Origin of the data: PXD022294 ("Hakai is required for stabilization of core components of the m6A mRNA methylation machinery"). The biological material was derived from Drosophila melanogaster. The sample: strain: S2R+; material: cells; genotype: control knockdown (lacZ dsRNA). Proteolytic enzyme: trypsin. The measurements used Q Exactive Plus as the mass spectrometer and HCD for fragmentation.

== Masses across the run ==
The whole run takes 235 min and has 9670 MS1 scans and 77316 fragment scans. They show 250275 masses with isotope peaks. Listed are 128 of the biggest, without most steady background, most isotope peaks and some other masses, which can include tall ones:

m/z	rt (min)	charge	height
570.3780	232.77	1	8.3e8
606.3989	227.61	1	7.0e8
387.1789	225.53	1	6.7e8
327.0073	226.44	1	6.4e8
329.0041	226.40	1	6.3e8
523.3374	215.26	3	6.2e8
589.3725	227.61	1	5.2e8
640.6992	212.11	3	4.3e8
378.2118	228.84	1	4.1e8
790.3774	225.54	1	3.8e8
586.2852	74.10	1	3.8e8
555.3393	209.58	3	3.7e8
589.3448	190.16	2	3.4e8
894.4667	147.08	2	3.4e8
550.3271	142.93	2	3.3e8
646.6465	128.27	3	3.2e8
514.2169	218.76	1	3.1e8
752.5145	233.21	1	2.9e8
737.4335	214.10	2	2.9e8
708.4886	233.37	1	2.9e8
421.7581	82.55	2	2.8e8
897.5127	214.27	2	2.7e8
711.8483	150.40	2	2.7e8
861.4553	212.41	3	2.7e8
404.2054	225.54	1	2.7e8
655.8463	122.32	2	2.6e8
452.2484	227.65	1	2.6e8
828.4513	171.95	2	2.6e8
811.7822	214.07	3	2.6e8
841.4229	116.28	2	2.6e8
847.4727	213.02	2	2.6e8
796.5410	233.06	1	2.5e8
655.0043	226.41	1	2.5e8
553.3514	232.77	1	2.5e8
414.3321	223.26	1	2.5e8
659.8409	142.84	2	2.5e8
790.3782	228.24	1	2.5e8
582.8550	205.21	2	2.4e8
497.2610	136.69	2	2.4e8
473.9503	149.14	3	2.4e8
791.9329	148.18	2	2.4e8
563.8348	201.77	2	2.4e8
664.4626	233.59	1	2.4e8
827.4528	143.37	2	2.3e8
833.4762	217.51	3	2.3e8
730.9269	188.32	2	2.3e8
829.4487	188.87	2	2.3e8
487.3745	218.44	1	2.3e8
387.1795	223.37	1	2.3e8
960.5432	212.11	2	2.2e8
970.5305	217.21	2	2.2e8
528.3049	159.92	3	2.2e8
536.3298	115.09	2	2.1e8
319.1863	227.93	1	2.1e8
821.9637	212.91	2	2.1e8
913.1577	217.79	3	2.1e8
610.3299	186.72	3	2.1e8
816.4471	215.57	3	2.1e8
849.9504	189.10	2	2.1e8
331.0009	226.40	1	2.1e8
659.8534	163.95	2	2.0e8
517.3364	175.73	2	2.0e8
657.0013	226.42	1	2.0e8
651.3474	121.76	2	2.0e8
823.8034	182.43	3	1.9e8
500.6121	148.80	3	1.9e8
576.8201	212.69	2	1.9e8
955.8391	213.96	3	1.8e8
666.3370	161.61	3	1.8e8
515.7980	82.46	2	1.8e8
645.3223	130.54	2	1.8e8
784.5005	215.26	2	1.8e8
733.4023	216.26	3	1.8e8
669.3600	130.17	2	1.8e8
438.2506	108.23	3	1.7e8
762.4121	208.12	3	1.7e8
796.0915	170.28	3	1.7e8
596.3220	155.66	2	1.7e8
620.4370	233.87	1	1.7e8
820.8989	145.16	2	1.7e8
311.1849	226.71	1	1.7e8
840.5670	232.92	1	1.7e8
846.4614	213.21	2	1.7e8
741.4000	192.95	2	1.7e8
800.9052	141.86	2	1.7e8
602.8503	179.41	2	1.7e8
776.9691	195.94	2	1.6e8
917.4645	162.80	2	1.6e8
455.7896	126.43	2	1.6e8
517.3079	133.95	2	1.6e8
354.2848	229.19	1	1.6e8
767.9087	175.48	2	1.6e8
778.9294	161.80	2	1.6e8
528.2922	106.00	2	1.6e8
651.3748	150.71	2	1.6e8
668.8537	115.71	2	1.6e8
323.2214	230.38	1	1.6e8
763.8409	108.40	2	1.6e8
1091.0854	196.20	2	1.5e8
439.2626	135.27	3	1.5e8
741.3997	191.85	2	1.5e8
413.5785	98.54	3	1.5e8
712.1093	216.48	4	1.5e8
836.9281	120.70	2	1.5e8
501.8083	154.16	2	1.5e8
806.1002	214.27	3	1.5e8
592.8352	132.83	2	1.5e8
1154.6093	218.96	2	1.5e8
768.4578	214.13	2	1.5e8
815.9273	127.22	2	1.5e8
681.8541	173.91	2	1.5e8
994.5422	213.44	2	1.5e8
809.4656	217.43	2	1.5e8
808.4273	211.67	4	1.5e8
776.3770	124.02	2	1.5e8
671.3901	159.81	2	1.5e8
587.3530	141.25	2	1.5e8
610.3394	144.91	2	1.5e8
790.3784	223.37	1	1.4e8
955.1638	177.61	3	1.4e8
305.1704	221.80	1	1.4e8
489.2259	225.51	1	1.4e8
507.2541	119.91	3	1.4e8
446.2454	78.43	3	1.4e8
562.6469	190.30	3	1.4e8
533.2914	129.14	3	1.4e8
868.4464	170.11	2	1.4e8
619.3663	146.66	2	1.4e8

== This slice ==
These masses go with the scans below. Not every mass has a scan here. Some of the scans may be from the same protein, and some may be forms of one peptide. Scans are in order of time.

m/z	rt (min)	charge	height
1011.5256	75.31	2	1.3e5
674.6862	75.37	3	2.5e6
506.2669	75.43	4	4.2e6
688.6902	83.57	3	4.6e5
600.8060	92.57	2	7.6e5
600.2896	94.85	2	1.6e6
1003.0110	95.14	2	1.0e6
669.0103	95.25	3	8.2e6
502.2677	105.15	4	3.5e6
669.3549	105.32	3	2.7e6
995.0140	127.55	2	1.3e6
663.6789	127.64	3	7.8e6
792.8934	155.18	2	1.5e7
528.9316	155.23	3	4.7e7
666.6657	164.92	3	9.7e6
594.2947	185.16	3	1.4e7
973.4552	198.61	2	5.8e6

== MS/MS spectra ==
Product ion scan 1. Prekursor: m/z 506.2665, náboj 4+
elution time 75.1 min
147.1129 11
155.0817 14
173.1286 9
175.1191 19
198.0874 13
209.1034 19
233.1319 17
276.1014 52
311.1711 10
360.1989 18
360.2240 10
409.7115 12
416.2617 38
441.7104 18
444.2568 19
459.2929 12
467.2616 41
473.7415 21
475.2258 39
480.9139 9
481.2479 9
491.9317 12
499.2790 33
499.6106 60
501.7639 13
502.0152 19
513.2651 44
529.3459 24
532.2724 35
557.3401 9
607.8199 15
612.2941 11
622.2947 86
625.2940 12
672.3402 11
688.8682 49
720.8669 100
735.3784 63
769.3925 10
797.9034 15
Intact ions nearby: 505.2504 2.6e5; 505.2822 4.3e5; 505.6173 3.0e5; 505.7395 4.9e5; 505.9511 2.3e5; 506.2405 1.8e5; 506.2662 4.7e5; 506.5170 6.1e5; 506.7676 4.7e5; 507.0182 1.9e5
ID: QSLVGPPESM[Oxidation]REHVVAAAK - 90%
From: Eukaryotic translation initiation factor 3 subunit C (eIF3c, A1ZAX1)
What each peak is:
| m/z | ion |
|---|---|
| 147.1129 | y1 |
| 198.0874 | b2-H2O |
| 311.1711 | b3-H2O |
| 360.2240 | y4 |
| 459.2929 | y5 |
| 467.2616 | b5-H2O |
| 480.9139 | y13^3 |
| 481.2479 | y13^3 M+1 |
| 501.7639 | precursor-H2O^4 |
| 502.0152 | precursor-NH3^4 |
| 513.2651 | y14^3 |
| 532.2724 | y15^3 |
| 607.8199 | y11^2 |
| 672.3402 | y12^2 |
| 688.8682 | y13-CH4SO^2 |
| 720.8669 | y13^2 |
| 769.3925 | y14^2 |
| 797.9034 | y15^2 |

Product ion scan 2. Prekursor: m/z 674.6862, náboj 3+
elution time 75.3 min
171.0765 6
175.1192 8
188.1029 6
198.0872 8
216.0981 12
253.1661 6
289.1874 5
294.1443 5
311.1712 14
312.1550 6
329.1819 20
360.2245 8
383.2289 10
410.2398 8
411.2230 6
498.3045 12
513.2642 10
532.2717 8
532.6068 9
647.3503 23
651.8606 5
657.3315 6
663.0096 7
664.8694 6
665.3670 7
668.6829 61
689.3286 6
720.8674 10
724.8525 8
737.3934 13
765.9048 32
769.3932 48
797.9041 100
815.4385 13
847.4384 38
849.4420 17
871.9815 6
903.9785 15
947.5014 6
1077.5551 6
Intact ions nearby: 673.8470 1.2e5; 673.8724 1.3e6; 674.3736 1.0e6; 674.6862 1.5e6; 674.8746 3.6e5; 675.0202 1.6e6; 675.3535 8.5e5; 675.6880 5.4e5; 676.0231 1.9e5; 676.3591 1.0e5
Same neutral mass as scan 1, in a different charge state and at about the same time. Shared peaks include that scan's y4, y13^2, y14^2 and y15^2.
ID: QSLVGPPESM[Oxidation]REHVVAAAK - 90%
From: Eukaryotic translation initiation factor 3 subunit C (eIF3c, A1ZAX1)
What each peak is:
| m/z | ion |
|---|---|
| 188.1029 | a2 |
| 198.0872 | b2-H2O |
| 216.0981 | b2 |
| 289.1874 | y3 |
| 311.1712 | b3-H2O |
| 312.1550 | b3-NH3 |
| 329.1819 | b3 |
| 360.2245 | y4 |
| 410.2398 | b4-H2O |
| 411.2230 | b4-NH3 |
| 668.6829 | precursor-H2O^3 |
| 720.8674 | y13^2 |
| 737.3934 | y14-CH4SO^2 |
| 765.9048 | y15-CH4SO^2 |
| 769.3932 | y14^2 |
| 797.9041 | y15^2 |
| 815.4385 | y16-CH4SO^2 |
| 847.4384 | y16^2 |
| 871.9815 | y17-CH4SO^2 |
| 903.9785 | y17^2 |
| 947.5014 | y18^2 |

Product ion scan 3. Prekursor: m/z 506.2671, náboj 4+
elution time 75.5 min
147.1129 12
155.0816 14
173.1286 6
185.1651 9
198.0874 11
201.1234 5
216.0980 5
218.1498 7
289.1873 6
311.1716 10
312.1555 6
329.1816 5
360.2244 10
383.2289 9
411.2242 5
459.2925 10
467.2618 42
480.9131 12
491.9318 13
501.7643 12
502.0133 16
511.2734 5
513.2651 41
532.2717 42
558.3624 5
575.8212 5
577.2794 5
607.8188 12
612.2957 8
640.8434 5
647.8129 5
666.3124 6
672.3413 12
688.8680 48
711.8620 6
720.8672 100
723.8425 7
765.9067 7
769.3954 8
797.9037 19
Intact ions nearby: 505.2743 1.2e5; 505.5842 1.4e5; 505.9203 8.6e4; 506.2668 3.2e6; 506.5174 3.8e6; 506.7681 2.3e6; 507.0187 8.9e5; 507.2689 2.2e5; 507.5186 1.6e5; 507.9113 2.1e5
Same precursor as scan 1 and at about the same time. Shared peaks include that scan's y11^2, y12^2, y13^2, y13^3, y14^2, y14^3, y15^2 and y15^3.
ID: QSLVGPPESM[Oxidation]REHVVAAAK - 99%
From: Eukaryotic translation initiation factor 3 subunit C (eIF3c, A1ZAX1)
What each peak is:
| m/z | ion |
|---|---|
| 147.1129 | y1 |
| 155.0816 | internal GP |
| 198.0874 | b2-H2O |
| 201.1234 | y2-NH3 |
| 216.0980 | b2 |
| 218.1498 | y2 |
| 289.1873 | y3 |
| 311.1716 | b3-H2O |
| 312.1555 | b3-NH3 |
| 329.1816 | b3 |
| 360.2244 | y4 |
| 411.2242 | b4-NH3 |
| 459.2925 | y5 |
| 467.2618 | b5-H2O |
| 480.9131 | y13^3 |
| 501.7643 | precursor-H2O^4 |
| 502.0133 | precursor-NH3^4 |
| 513.2651 | y14^3 |
| 532.2717 | y15^3 |
| 558.3624 | y6 |
| 575.8212 | y11-CH4SO^2 |
| 607.8188 | y11^2 |
| 672.3413 | y12^2 |
| 688.8680 | y13-CH4SO^2 |
| 711.8620 | y13-H2O^2 |
| 720.8672 | y13^2 |
| 723.8425 | b13-H2O^2 |
| 765.9067 | y15-CH4SO^2 |
| 769.3954 | y14^2 |
| 797.9037 | y15^2 |

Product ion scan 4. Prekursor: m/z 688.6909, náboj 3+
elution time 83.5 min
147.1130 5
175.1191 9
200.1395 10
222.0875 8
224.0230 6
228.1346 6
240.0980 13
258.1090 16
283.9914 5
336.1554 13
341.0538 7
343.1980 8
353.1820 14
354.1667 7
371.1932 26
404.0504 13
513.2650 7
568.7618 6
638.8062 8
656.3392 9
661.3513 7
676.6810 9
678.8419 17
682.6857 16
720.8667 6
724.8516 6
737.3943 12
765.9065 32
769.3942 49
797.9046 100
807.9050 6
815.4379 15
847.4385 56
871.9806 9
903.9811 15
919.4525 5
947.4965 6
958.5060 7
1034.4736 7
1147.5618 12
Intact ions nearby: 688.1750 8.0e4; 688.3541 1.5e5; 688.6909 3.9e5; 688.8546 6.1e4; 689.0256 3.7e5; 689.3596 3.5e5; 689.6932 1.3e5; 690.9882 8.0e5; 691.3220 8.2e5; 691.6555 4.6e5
ID: [Acetyl]-QSLVGPPESM[Oxidation]REHVVAAAK - 35%; or anything else - 65%
From: Eukaryotic translation initiation factor 3 subunit C (eIF3c, A1ZAX1), if the peptide is right
What each peak is:
| m/z | ion |
|---|---|
| 147.1130 | y1 |
| 200.1395 | y2-H2O |
| 240.0980 | b2-H2O |
| 258.1090 | b2 |
| 343.1980 | a3 |
| 353.1820 | b3-H2O |
| 354.1667 | b3-NH3 |
| 371.1932 | b3 |
| 682.6857 | precursor-H2O^3 |
| 720.8667 | y13^2 |
| 737.3943 | y14-CH4SO^2 |
| 765.9065 | y15-CH4SO^2 |
| 769.3942 | y14^2 |
| 797.9046 | y15^2 |
| 815.4379 | y16-CH4SO^2 |
| 847.4385 | y16^2 |
| 871.9806 | y17-CH4SO^2 |
| 903.9811 | y17^2 |
| 919.4525 | b9-H2O |
| 947.4965 | y18^2 |

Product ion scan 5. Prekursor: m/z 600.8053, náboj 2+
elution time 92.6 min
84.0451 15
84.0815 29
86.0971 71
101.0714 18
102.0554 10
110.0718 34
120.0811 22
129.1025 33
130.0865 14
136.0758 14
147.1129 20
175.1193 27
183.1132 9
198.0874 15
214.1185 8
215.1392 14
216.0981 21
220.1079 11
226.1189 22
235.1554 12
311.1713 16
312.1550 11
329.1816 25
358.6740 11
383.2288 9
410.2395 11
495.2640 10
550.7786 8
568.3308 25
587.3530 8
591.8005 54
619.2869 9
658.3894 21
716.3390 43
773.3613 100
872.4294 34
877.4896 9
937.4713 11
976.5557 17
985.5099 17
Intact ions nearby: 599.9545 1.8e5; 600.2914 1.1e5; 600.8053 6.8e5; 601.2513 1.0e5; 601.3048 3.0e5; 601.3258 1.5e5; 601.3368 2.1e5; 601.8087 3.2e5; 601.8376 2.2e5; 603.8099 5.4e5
Relative to scan 2, the neutral mass is about 821.44 Da lighter. The peaks in common include that scan's b2 and b3. Shifted by that mass, divided by the ion's charge: scan 2's y14^2 to 358.6740 (y6^2 here).
ID: QSLVGPPESMR - 99%
From: Eukaryotic translation initiation factor 3 subunit C (eIF3c, A1ZAX1)
What each peak is:
| m/z | ion |
|---|---|
| 84.0451 | imm. E-H2O |
| 86.0971 | imm. L/I |
| 101.0714 | a1 |
| 102.0554 | imm. E |
| 175.1193 | y1 |
| 198.0874 | b2-H2O |
| 216.0981 | b2 |
| 311.1713 | b3-H2O |
| 312.1550 | b3-NH3 |
| 329.1816 | b3 |
| 358.6740 | y6^2 |
| 410.2395 | b4-H2O |
| 591.8005 | precursor-H2O^2 |
| 619.2869 | y5 |
| 716.3390 | y6 |
| 773.3613 | y7 |
| 872.4294 | y8 |
| 985.5099 | y9 |

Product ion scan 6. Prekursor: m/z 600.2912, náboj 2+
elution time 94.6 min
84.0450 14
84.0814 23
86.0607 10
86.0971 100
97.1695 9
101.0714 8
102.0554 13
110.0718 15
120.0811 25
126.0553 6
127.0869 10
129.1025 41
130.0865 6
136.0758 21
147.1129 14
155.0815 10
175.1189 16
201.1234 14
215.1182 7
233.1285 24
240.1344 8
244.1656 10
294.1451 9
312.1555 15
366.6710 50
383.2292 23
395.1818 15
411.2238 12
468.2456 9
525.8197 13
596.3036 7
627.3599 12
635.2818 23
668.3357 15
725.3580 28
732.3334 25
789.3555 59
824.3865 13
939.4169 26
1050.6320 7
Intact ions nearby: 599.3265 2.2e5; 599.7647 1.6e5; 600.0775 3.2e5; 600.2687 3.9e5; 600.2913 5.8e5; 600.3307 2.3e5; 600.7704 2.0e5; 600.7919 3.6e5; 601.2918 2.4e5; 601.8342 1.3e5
ID: [Gln->pyro-Glu]-QSLVGPPESM[Oxidation]R - 99%
From: Eukaryotic translation initiation factor 3 subunit C (eIF3c, A1ZAX1)
What each peak is:
| m/z | ion |
|---|---|
| 84.0450 | a1 |
| 86.0971 | imm. L/I |
| 101.0714 | imm. Q |
| 102.0554 | imm. E |
| 127.0869 | internal GP-CO |
| 155.0815 | internal GP |
| 175.1189 | y1 |
| 201.1234 | internal SL |
| 294.1451 | b3-H2O |
| 312.1555 | b3 |
| 366.6710 | y6^2 |
| 383.2292 | a4 |
| 395.1818 | y7^2 |
| 411.2238 | b4 |
| 468.2456 | b5 |
| 635.2818 | y5 |
| 668.3357 | y6-CH4SO |
| 725.3580 | y7-CH4SO |
| 732.3334 | y6 |
| 789.3555 | y7 |

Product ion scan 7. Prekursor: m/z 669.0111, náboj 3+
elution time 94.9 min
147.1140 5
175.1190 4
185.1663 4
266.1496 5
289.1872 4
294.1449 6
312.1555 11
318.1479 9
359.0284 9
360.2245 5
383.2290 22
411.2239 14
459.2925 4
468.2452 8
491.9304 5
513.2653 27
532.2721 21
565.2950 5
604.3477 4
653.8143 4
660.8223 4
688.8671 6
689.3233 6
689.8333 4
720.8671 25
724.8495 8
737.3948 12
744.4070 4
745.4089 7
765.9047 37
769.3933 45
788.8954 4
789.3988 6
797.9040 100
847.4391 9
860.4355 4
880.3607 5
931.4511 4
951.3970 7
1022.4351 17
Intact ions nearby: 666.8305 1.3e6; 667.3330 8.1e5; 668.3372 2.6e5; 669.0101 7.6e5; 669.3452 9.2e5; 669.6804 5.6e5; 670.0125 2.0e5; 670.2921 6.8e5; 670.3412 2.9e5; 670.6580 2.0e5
Relative to scan 2, this peptide measures about 17.03 Da lighter. The peaks in common include that scan's y3, y4, y13^2, y14^2, y15^2 and y16^2. Shifted by that mass: that scan's b3 to 312.1555.
ID: [Gln->pyro-Glu]-QSLVGPPESM[Oxidation]REHVVAAAK - 90%
From: Eukaryotic translation initiation factor 3 subunit C (eIF3c, A1ZAX1)
What each peak is:
| m/z | ion |
|---|---|
| 147.1140 | y1 |
| 289.1872 | y3 |
| 294.1449 | b3-H2O |
| 312.1555 | b3 |
| 360.2245 | y4 |
| 383.2290 | a4 |
| 411.2239 | b4 |
| 459.2925 | y5 |
| 468.2452 | b5 |
| 565.2950 | b6 |
| 688.8671 | y13-CH4SO^2 |
| 720.8671 | y13^2 |
| 737.3948 | y14-CH4SO^2 |
| 765.9047 | y15-CH4SO^2 |
| 769.3933 | y14^2 |
| 788.8954 | y15-H2O^2 |
| 789.3988 | y15-H2O^2 M+1 |
| 797.9040 | y15^2 |
| 847.4391 | y16^2 |

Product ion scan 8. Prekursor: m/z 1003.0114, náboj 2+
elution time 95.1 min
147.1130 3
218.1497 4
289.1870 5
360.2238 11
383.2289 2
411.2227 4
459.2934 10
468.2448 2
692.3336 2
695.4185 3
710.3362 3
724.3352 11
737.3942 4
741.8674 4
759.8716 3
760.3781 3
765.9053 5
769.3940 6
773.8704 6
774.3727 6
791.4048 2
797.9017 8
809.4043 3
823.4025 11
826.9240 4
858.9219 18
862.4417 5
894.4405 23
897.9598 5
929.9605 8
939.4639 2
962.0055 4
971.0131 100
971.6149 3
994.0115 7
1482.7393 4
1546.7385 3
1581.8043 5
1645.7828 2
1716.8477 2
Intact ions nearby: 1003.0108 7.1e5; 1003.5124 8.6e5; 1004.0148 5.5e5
Same neutral mass as scan 7, in a different charge state and at about the same time. Shared peaks include scan 7's b4, b5, y1, y3, y4, y5, y14^2 and y15^2.
ID: [Gln->pyro-Glu]-QSLVGPPESM[Oxidation]REHVVAAAK - 99%
From: Eukaryotic translation initiation factor 3 subunit C (eIF3c, A1ZAX1)
What each peak is:
| m/z | ion |
|---|---|
| 147.1130 | y1 |
| 218.1497 | y2 |
| 289.1870 | y3 |
| 360.2238 | y4 |
| 383.2289 | a4 |
| 411.2227 | b4 |
| 459.2934 | y5 |
| 468.2448 | b5 |
| 695.4185 | y7 |
| 724.3352 | b13^2 |
| 737.3942 | y14-CH4SO^2 |
| 765.9053 | y15-CH4SO^2 |
| 769.3940 | y14^2 |
| 773.8704 | b14^2 |
| 774.3727 | b8-NH3 |
| 797.9017 | y15^2 |
| 823.4025 | b15^2 |
| 858.9219 | b16^2 |
| 894.4405 | b17^2 |
| 929.9605 | b18^2 |
| 971.0131 | precursor-CH4SO^2 |
| 994.0115 | precursor-H2O^2 |
| 1482.7393 | b14-CH4SO |
| 1546.7385 | b14 |
| 1581.8043 | b15-CH4SO |
| 1716.8477 | b16 |

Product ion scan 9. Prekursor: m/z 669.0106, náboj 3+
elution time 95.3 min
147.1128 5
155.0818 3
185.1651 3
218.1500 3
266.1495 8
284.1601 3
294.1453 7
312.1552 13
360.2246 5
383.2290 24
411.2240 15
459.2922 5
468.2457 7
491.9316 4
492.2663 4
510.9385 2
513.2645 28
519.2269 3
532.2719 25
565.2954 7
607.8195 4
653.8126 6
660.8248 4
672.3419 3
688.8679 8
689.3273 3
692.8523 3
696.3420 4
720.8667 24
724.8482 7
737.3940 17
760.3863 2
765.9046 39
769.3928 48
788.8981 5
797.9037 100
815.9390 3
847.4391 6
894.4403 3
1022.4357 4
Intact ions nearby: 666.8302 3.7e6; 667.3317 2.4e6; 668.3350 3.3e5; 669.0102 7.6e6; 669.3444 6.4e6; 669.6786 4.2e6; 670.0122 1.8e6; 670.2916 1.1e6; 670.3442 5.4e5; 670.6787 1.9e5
The same precursor as scan 7 and at about the same time. Shared peaks include scan 7's b6, y1, y4, y5, y13^2, y14^2, y15^2 and y16^2.
ID: [Gln->pyro-Glu]-QSLVGPPESM[Oxidation]REHVVAAAK - 99%
From: Eukaryotic translation initiation factor 3 subunit C (eIF3c, A1ZAX1)
What each peak is:
| m/z | ion |
|---|---|
| 147.1128 | y1 |
| 155.0818 | internal GP |
| 218.1500 | y2 |
| 284.1601 | a3 |
| 294.1453 | b3-H2O |
| 312.1552 | b3 |
| 360.2246 | y4 |
| 383.2290 | a4 |
| 411.2240 | b4 |
| 459.2922 | y5 |
| 468.2457 | b5 |
| 565.2954 | b6 |
| 607.8195 | y11^2 |
| 672.3419 | y12^2 |
| 688.8679 | y13-CH4SO^2 |
| 720.8667 | y13^2 |
| 737.3940 | y14-CH4SO^2 |
| 760.3863 | y14-H2O^2 |
| 765.9046 | y15-CH4SO^2 |
| 769.3928 | y14^2 |
| 788.8981 | y15-H2O^2 |
| 797.9037 | y15^2 |
| 847.4391 | y16^2 |
| 894.4403 | b17^2 |

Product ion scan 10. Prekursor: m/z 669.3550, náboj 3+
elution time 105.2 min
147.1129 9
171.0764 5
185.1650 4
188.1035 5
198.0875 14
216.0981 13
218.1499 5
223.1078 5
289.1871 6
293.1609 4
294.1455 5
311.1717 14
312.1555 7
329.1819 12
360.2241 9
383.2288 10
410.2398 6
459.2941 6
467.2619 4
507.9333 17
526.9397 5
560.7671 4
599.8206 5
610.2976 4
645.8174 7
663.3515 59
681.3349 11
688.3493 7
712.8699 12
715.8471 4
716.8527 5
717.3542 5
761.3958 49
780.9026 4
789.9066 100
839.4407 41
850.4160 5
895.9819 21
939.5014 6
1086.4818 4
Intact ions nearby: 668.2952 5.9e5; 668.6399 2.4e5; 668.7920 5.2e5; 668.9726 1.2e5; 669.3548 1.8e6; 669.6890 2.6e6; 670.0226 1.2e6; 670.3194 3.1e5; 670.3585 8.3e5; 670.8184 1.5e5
Against scan 2, the neutral mass is about 15.99 Da lighter. The peaks in common include scan 2's b2, b3, y3 and y4. Moved by the same mass, divided by the ion's charge: that scan's y13^2 to 712.8699, y14^2 to 761.3958, y15^2 to 789.9066, y16^2 to 839.4407, y17^2 to 895.9819.
ID: QSLVGPPESMREHVVAAAK - 99%
From: Eukaryotic translation initiation factor 3 subunit C (eIF3c, A1ZAX1)
What each peak is:
| m/z | ion |
|---|---|
| 147.1129 | y1 |
| 188.1035 | a2 |
| 198.0875 | b2-H2O |
| 216.0981 | b2 |
| 218.1499 | y2 |
| 289.1871 | y3 |
| 311.1717 | b3-H2O |
| 312.1555 | b3-NH3 |
| 329.1819 | b3 |
| 360.2241 | y4 |
| 410.2398 | b4-H2O |
| 459.2941 | y5 |
| 467.2619 | b5-H2O |
| 599.8206 | y11^2 |
| 663.3515 | precursor-H2O^3 |
| 712.8699 | y13^2 |
| 715.8471 | b13-H2O^2 |
| 761.3958 | y14^2 |
| 780.9026 | y15-H2O^2 |
| 789.9066 | y15^2 |
| 839.4407 | y16^2 |
| 895.9819 | y17^2 |
| 939.5014 | y18^2 |

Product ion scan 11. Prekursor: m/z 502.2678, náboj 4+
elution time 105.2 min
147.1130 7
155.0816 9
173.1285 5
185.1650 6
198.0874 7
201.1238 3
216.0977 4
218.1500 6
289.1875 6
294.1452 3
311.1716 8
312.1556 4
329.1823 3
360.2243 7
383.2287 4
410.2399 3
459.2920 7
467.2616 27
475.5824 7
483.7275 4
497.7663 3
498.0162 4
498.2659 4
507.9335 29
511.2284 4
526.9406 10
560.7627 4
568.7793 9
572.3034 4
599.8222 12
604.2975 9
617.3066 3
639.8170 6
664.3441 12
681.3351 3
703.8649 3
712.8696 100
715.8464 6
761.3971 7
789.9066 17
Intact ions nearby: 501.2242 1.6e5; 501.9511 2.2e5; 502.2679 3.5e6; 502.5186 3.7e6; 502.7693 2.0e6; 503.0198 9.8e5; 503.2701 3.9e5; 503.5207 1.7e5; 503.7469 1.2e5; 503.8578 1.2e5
Same neutral mass as scan 10, in a different charge state and at about the same time. Shared peaks include that scan's y2, y3, y4, y5, y11^2, y13^2, y14^2 and y15^2.
ID: QSLVGPPESMREHVVAAAK - 99%
From: Eukaryotic translation initiation factor 3 subunit C (eIF3c, A1ZAX1)
What each peak is:
| m/z | ion |
|---|---|
| 147.1130 | y1 |
| 155.0816 | internal GP |
| 198.0874 | b2-H2O |
| 201.1238 | y2-NH3 |
| 216.0977 | b2 |
| 218.1500 | y2 |
| 289.1875 | y3 |
| 311.1716 | b3-H2O |
| 312.1556 | b3-NH3 |
| 329.1823 | b3 |
| 360.2243 | y4 |
| 410.2399 | b4-H2O |
| 459.2920 | y5 |
| 467.2616 | b5-H2O |
| 475.5824 | y13^3 |
| 497.7663 | precursor-H2O^4 |
| 498.0162 | precursor-NH3^4 |
| 498.2659 | precursor-NH3^4 M+1 |
| 507.9335 | y14^3 |
| 526.9406 | y15^3 |
| 599.8222 | y11^2 |
| 664.3441 | y12^2 |
| 703.8649 | y13-H2O^2 |
| 712.8696 | y13^2 |
| 715.8464 | b13-H2O^2 |
| 761.3971 | y14^2 |
| 789.9066 | y15^2 |

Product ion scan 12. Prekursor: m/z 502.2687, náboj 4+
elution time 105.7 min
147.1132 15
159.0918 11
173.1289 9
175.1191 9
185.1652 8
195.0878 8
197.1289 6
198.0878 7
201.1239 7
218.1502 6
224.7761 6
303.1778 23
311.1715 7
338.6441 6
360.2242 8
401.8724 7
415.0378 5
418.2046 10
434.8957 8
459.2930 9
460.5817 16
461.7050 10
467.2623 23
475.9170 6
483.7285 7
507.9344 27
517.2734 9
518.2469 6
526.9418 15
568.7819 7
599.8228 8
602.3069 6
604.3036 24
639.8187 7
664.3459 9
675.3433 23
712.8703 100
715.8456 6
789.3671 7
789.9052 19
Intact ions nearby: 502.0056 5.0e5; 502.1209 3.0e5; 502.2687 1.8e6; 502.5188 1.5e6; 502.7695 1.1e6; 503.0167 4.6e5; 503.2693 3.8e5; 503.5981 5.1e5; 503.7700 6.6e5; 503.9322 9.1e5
Same neutral mass as scan 10, at another charge and at about the same time. Shared peaks include that scan's y1, y2, y4, y5, y11^2, y13^2 and y15^2.
ID: QSLVGPPESMREHVVAAAK - 99%
From: Eukaryotic translation initiation factor 3 subunit C (eIF3c, A1ZAX1)
What each peak is:
| m/z | ion |
|---|---|
| 147.1132 | y1 |
| 198.0878 | b2-H2O |
| 201.1239 | y2-NH3 |
| 218.1502 | y2 |
| 311.1715 | b3-H2O |
| 360.2242 | y4 |
| 459.2930 | y5 |
| 467.2623 | b5-H2O |
| 507.9344 | y14^3 |
| 526.9418 | y15^3 |
| 599.8228 | y11^2 |
| 664.3459 | y12^2 |
| 712.8703 | y13^2 |
| 715.8456 | b13-H2O^2 |
| 789.9052 | y15^2 |

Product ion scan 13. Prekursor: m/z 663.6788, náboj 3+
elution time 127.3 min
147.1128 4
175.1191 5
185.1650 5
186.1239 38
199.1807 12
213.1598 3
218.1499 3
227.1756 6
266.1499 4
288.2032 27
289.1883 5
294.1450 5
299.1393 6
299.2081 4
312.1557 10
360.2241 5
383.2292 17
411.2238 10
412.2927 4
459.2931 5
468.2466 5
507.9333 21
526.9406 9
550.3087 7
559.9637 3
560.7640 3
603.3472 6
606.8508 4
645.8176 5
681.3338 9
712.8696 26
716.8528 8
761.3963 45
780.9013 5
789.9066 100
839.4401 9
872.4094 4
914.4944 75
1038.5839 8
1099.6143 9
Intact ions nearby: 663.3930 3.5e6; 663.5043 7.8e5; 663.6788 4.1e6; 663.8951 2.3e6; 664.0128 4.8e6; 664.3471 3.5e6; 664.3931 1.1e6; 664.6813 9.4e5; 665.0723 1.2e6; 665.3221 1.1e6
Relative to scan 8, this peptide measures about 15.99 Da lighter. Shared peaks include scan 8's b4, b5, y1, y2, y3, y4 and y5. Shifted by that mass, divided by the ion's charge: scan 8's y14^2 to 761.3963, y15^2 to 789.9066.
ID: [Gln->pyro-Glu]-QSLVGPPESMREHVVAAAK - 99%
From: Eukaryotic translation initiation factor 3 subunit C (eIF3c, A1ZAX1)
What each peak is:
| m/z | ion |
|---|---|
| 147.1128 | y1 |
| 185.1650 | internal LV-CO |
| 213.1598 | internal LV |
| 218.1499 | y2 |
| 289.1883 | y3 |
| 294.1450 | b3-H2O |
| 312.1557 | b3 |
| 360.2241 | y4 |
| 383.2292 | a4 |
| 411.2238 | b4 |
| 459.2931 | y5 |
| 468.2466 | b5 |
| 559.9637 | y16^3 |
| 712.8696 | y13^2 |
| 761.3963 | y14^2 |
| 780.9013 | y15-H2O^2 |
| 789.9066 | y15^2 |
| 839.4401 | y16^2 |
Probable second peptide in the scan: LLGKPVDLSDLR, 2+, precursor 663.39. Ions: y1 175.1191, b2 227.1756, y2 288.2032, b4 412.2927, y5 603.3472, y8 914.4944, b10 1038.5839, y10 1099.6143

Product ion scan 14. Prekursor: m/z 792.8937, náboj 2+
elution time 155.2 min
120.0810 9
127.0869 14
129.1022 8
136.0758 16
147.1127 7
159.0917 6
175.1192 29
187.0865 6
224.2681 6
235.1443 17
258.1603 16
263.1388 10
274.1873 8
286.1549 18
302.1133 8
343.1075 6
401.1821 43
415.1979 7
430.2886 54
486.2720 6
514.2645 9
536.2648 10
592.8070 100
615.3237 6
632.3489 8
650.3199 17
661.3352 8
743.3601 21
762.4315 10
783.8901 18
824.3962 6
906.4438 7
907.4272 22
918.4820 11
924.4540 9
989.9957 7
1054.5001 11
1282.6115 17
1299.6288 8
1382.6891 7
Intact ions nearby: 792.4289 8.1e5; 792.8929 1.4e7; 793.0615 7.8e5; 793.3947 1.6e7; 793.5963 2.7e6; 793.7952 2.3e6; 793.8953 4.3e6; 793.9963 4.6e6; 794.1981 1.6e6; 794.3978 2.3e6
ID: VWDLFYESDRVR - 99%
From: Eukaryotic translation initiation factor 3 subunit C (eIF3c, A1ZAX1)
What each peak is:
| m/z | ion |
|---|---|
| 120.0810 | imm. F |
| 136.0758 | imm. Y |
| 159.0917 | imm. W |
| 175.1192 | y1 |
| 258.1603 | a2 |
| 274.1873 | y2 |
| 286.1549 | b2 |
| 302.1133 | internal WD |
| 401.1821 | b3 |
| 415.1979 | internal WDL |
| 430.2886 | y3 |
| 486.2720 | a4 |
| 514.2645 | b4 |
| 536.2648 | y8^2 |
| 592.8070 | y9^2 |
| 615.3237 | y5-NH3 |
| 632.3489 | y5 |
| 650.3199 | y10^2 |
| 661.3352 | b5 |
| 743.3601 | y11^2 |
| 783.8901 | precursor-H2O^2 |
| 824.3962 | b6 |
| 906.4438 | y7-H2O |
| 907.4272 | y7-NH3 |
| 924.4540 | y7 |
| 1054.5001 | y8-NH3 |
| 1282.6115 | y10-NH3 |
| 1299.6288 | y10 |

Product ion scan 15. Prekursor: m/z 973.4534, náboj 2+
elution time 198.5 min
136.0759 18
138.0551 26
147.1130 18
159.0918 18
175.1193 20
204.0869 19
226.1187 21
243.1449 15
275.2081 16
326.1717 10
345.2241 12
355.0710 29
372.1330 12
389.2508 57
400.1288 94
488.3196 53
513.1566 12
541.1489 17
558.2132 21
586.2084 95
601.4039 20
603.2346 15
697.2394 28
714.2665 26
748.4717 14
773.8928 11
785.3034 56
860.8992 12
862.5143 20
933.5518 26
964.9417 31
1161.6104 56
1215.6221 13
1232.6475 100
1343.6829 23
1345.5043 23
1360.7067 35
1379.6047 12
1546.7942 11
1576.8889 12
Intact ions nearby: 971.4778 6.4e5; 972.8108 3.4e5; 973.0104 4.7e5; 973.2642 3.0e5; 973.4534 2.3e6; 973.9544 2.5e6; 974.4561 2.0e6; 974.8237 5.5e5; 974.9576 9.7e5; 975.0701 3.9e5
ID: C[Nethylmaleimide]GNWQAC[Nethylmaleimide]ANFIVNKK - 99%
From: Eukaryotic translation initiation factor 3 subunit C (eIF3c, A1ZAX1)
What each peak is:
| m/z | ion |
|---|---|
| 147.1130 | y1 |
| 159.0918 | imm. W |
| 243.1449 | internal NK |
| 275.2081 | y2 |
| 372.1330 | a3 |
| 389.2508 | y3 |
| 400.1288 | b3 |
| 488.3196 | y4 |
| 558.2132 | a4 |
| 586.2084 | b4 |
| 601.4039 | y5 |
| 697.2394 | b5-NH3 |
| 714.2665 | b5 |
| 748.4717 | y6 |
| 773.8928 | y12^2 |
| 785.3034 | b6 |
| 862.5143 | y7 |
| 933.5518 | y8 |
| 964.9417 | precursor-NH3^2 |
| 1161.6104 | y9 |
| 1215.6221 | y10-NH3 |
| 1232.6475 | y10 |
| 1343.6829 | y11-NH3 |
| 1345.5043 | b10 |
| 1360.7067 | y11 |
| 1546.7942 | y12 |

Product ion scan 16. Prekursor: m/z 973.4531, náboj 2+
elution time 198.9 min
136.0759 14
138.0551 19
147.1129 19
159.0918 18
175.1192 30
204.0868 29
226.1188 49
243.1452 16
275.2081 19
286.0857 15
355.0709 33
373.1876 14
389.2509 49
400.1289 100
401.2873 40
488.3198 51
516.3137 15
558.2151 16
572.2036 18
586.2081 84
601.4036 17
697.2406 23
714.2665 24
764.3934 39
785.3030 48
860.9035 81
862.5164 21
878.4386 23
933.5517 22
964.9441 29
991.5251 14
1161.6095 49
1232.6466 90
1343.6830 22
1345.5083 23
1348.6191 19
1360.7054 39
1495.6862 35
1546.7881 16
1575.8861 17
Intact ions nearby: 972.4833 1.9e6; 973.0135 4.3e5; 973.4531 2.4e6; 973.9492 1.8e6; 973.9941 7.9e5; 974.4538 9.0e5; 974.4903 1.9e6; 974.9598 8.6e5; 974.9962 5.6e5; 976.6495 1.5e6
The same precursor as scan 15 and at about the same time. Shared peaks include scan 15's y4, y5, y7, y8, y9, y10, y11 and y12.
ID: C[Nethylmaleimide]GNWQAC[Nethylmaleimide]ANFIVNKK - 99%
From: Eukaryotic translation initiation factor 3 subunit C (eIF3c, A1ZAX1)
What each peak is:
| m/z | ion |
|---|---|
| 147.1129 | y1 |
| 159.0918 | imm. W |
| 243.1452 | internal NK |
| 275.2081 | y2 |
| 286.0857 | b2 |
| 389.2509 | y3 |
| 400.1289 | b3 |
| 488.3198 | y4 |
| 558.2151 | a4 |
| 586.2081 | b4 |
| 601.4036 | y5 |
| 697.2406 | b5-NH3 |
| 714.2665 | b5 |
| 785.3030 | b6 |
| 862.5164 | y7 |
| 933.5517 | y8 |
| 964.9441 | precursor-NH3^2 |
| 1161.6095 | y9 |
| 1232.6466 | y10 |
| 1343.6830 | y11-NH3 |
| 1345.5083 | b10 |
| 1360.7054 | y11 |
| 1546.7881 | y12 |

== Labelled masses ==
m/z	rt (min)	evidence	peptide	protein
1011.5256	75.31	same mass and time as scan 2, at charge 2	QSLVGPPESM[Oxidation]REHVVAAAK	eIF3c
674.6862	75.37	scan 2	QSLVGPPESM[Oxidation]REHVVAAAK	eIF3c
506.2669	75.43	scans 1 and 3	QSLVGPPESM[Oxidation]REHVVAAAK	eIF3c
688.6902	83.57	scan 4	[Acetyl]-QSLVGPPESM[Oxidation]REHVVAAAK (only a guess)	eIF3c, if the peptide is right
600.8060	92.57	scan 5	QSLVGPPESMR	eIF3c
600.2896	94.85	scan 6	[Gln->pyro-Glu]-QSLVGPPESM[Oxidation]R	eIF3c
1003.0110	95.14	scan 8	[Gln->pyro-Glu]-QSLVGPPESM[Oxidation]REHVVAAAK	eIF3c
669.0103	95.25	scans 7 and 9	[Gln->pyro-Glu]-QSLVGPPESM[Oxidation]REHVVAAAK	eIF3c
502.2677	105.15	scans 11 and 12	QSLVGPPESMREHVVAAAK	eIF3c
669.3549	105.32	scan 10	QSLVGPPESMREHVVAAAK	eIF3c
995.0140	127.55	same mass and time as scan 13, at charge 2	[Gln->pyro-Glu]-QSLVGPPESMREHVVAAAK	eIF3c
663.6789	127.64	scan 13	[Gln->pyro-Glu]-QSLVGPPESMREHVVAAAK	eIF3c
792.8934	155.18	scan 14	VWDLFYESDRVR	eIF3c
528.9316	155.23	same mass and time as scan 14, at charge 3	VWDLFYESDRVR	eIF3c
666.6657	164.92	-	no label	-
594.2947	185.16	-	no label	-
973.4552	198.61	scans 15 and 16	C[Nethylmaleimide]GNWQAC[Nethylmaleimide]ANFIVNKK	eIF3c

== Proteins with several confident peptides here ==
- Scans 1, 2, 3, 5, 6, 7, 8, 9, 10, 11, 12, 13, 14, 15 and 16: 4 peptides of Eukaryotic translation initiation factor 3 subunit C (eIF3c, A1ZAX1). These scans cover residues 690-708, 712-726 and 731-742 of its 910 residues. Scan 4 may belong here too.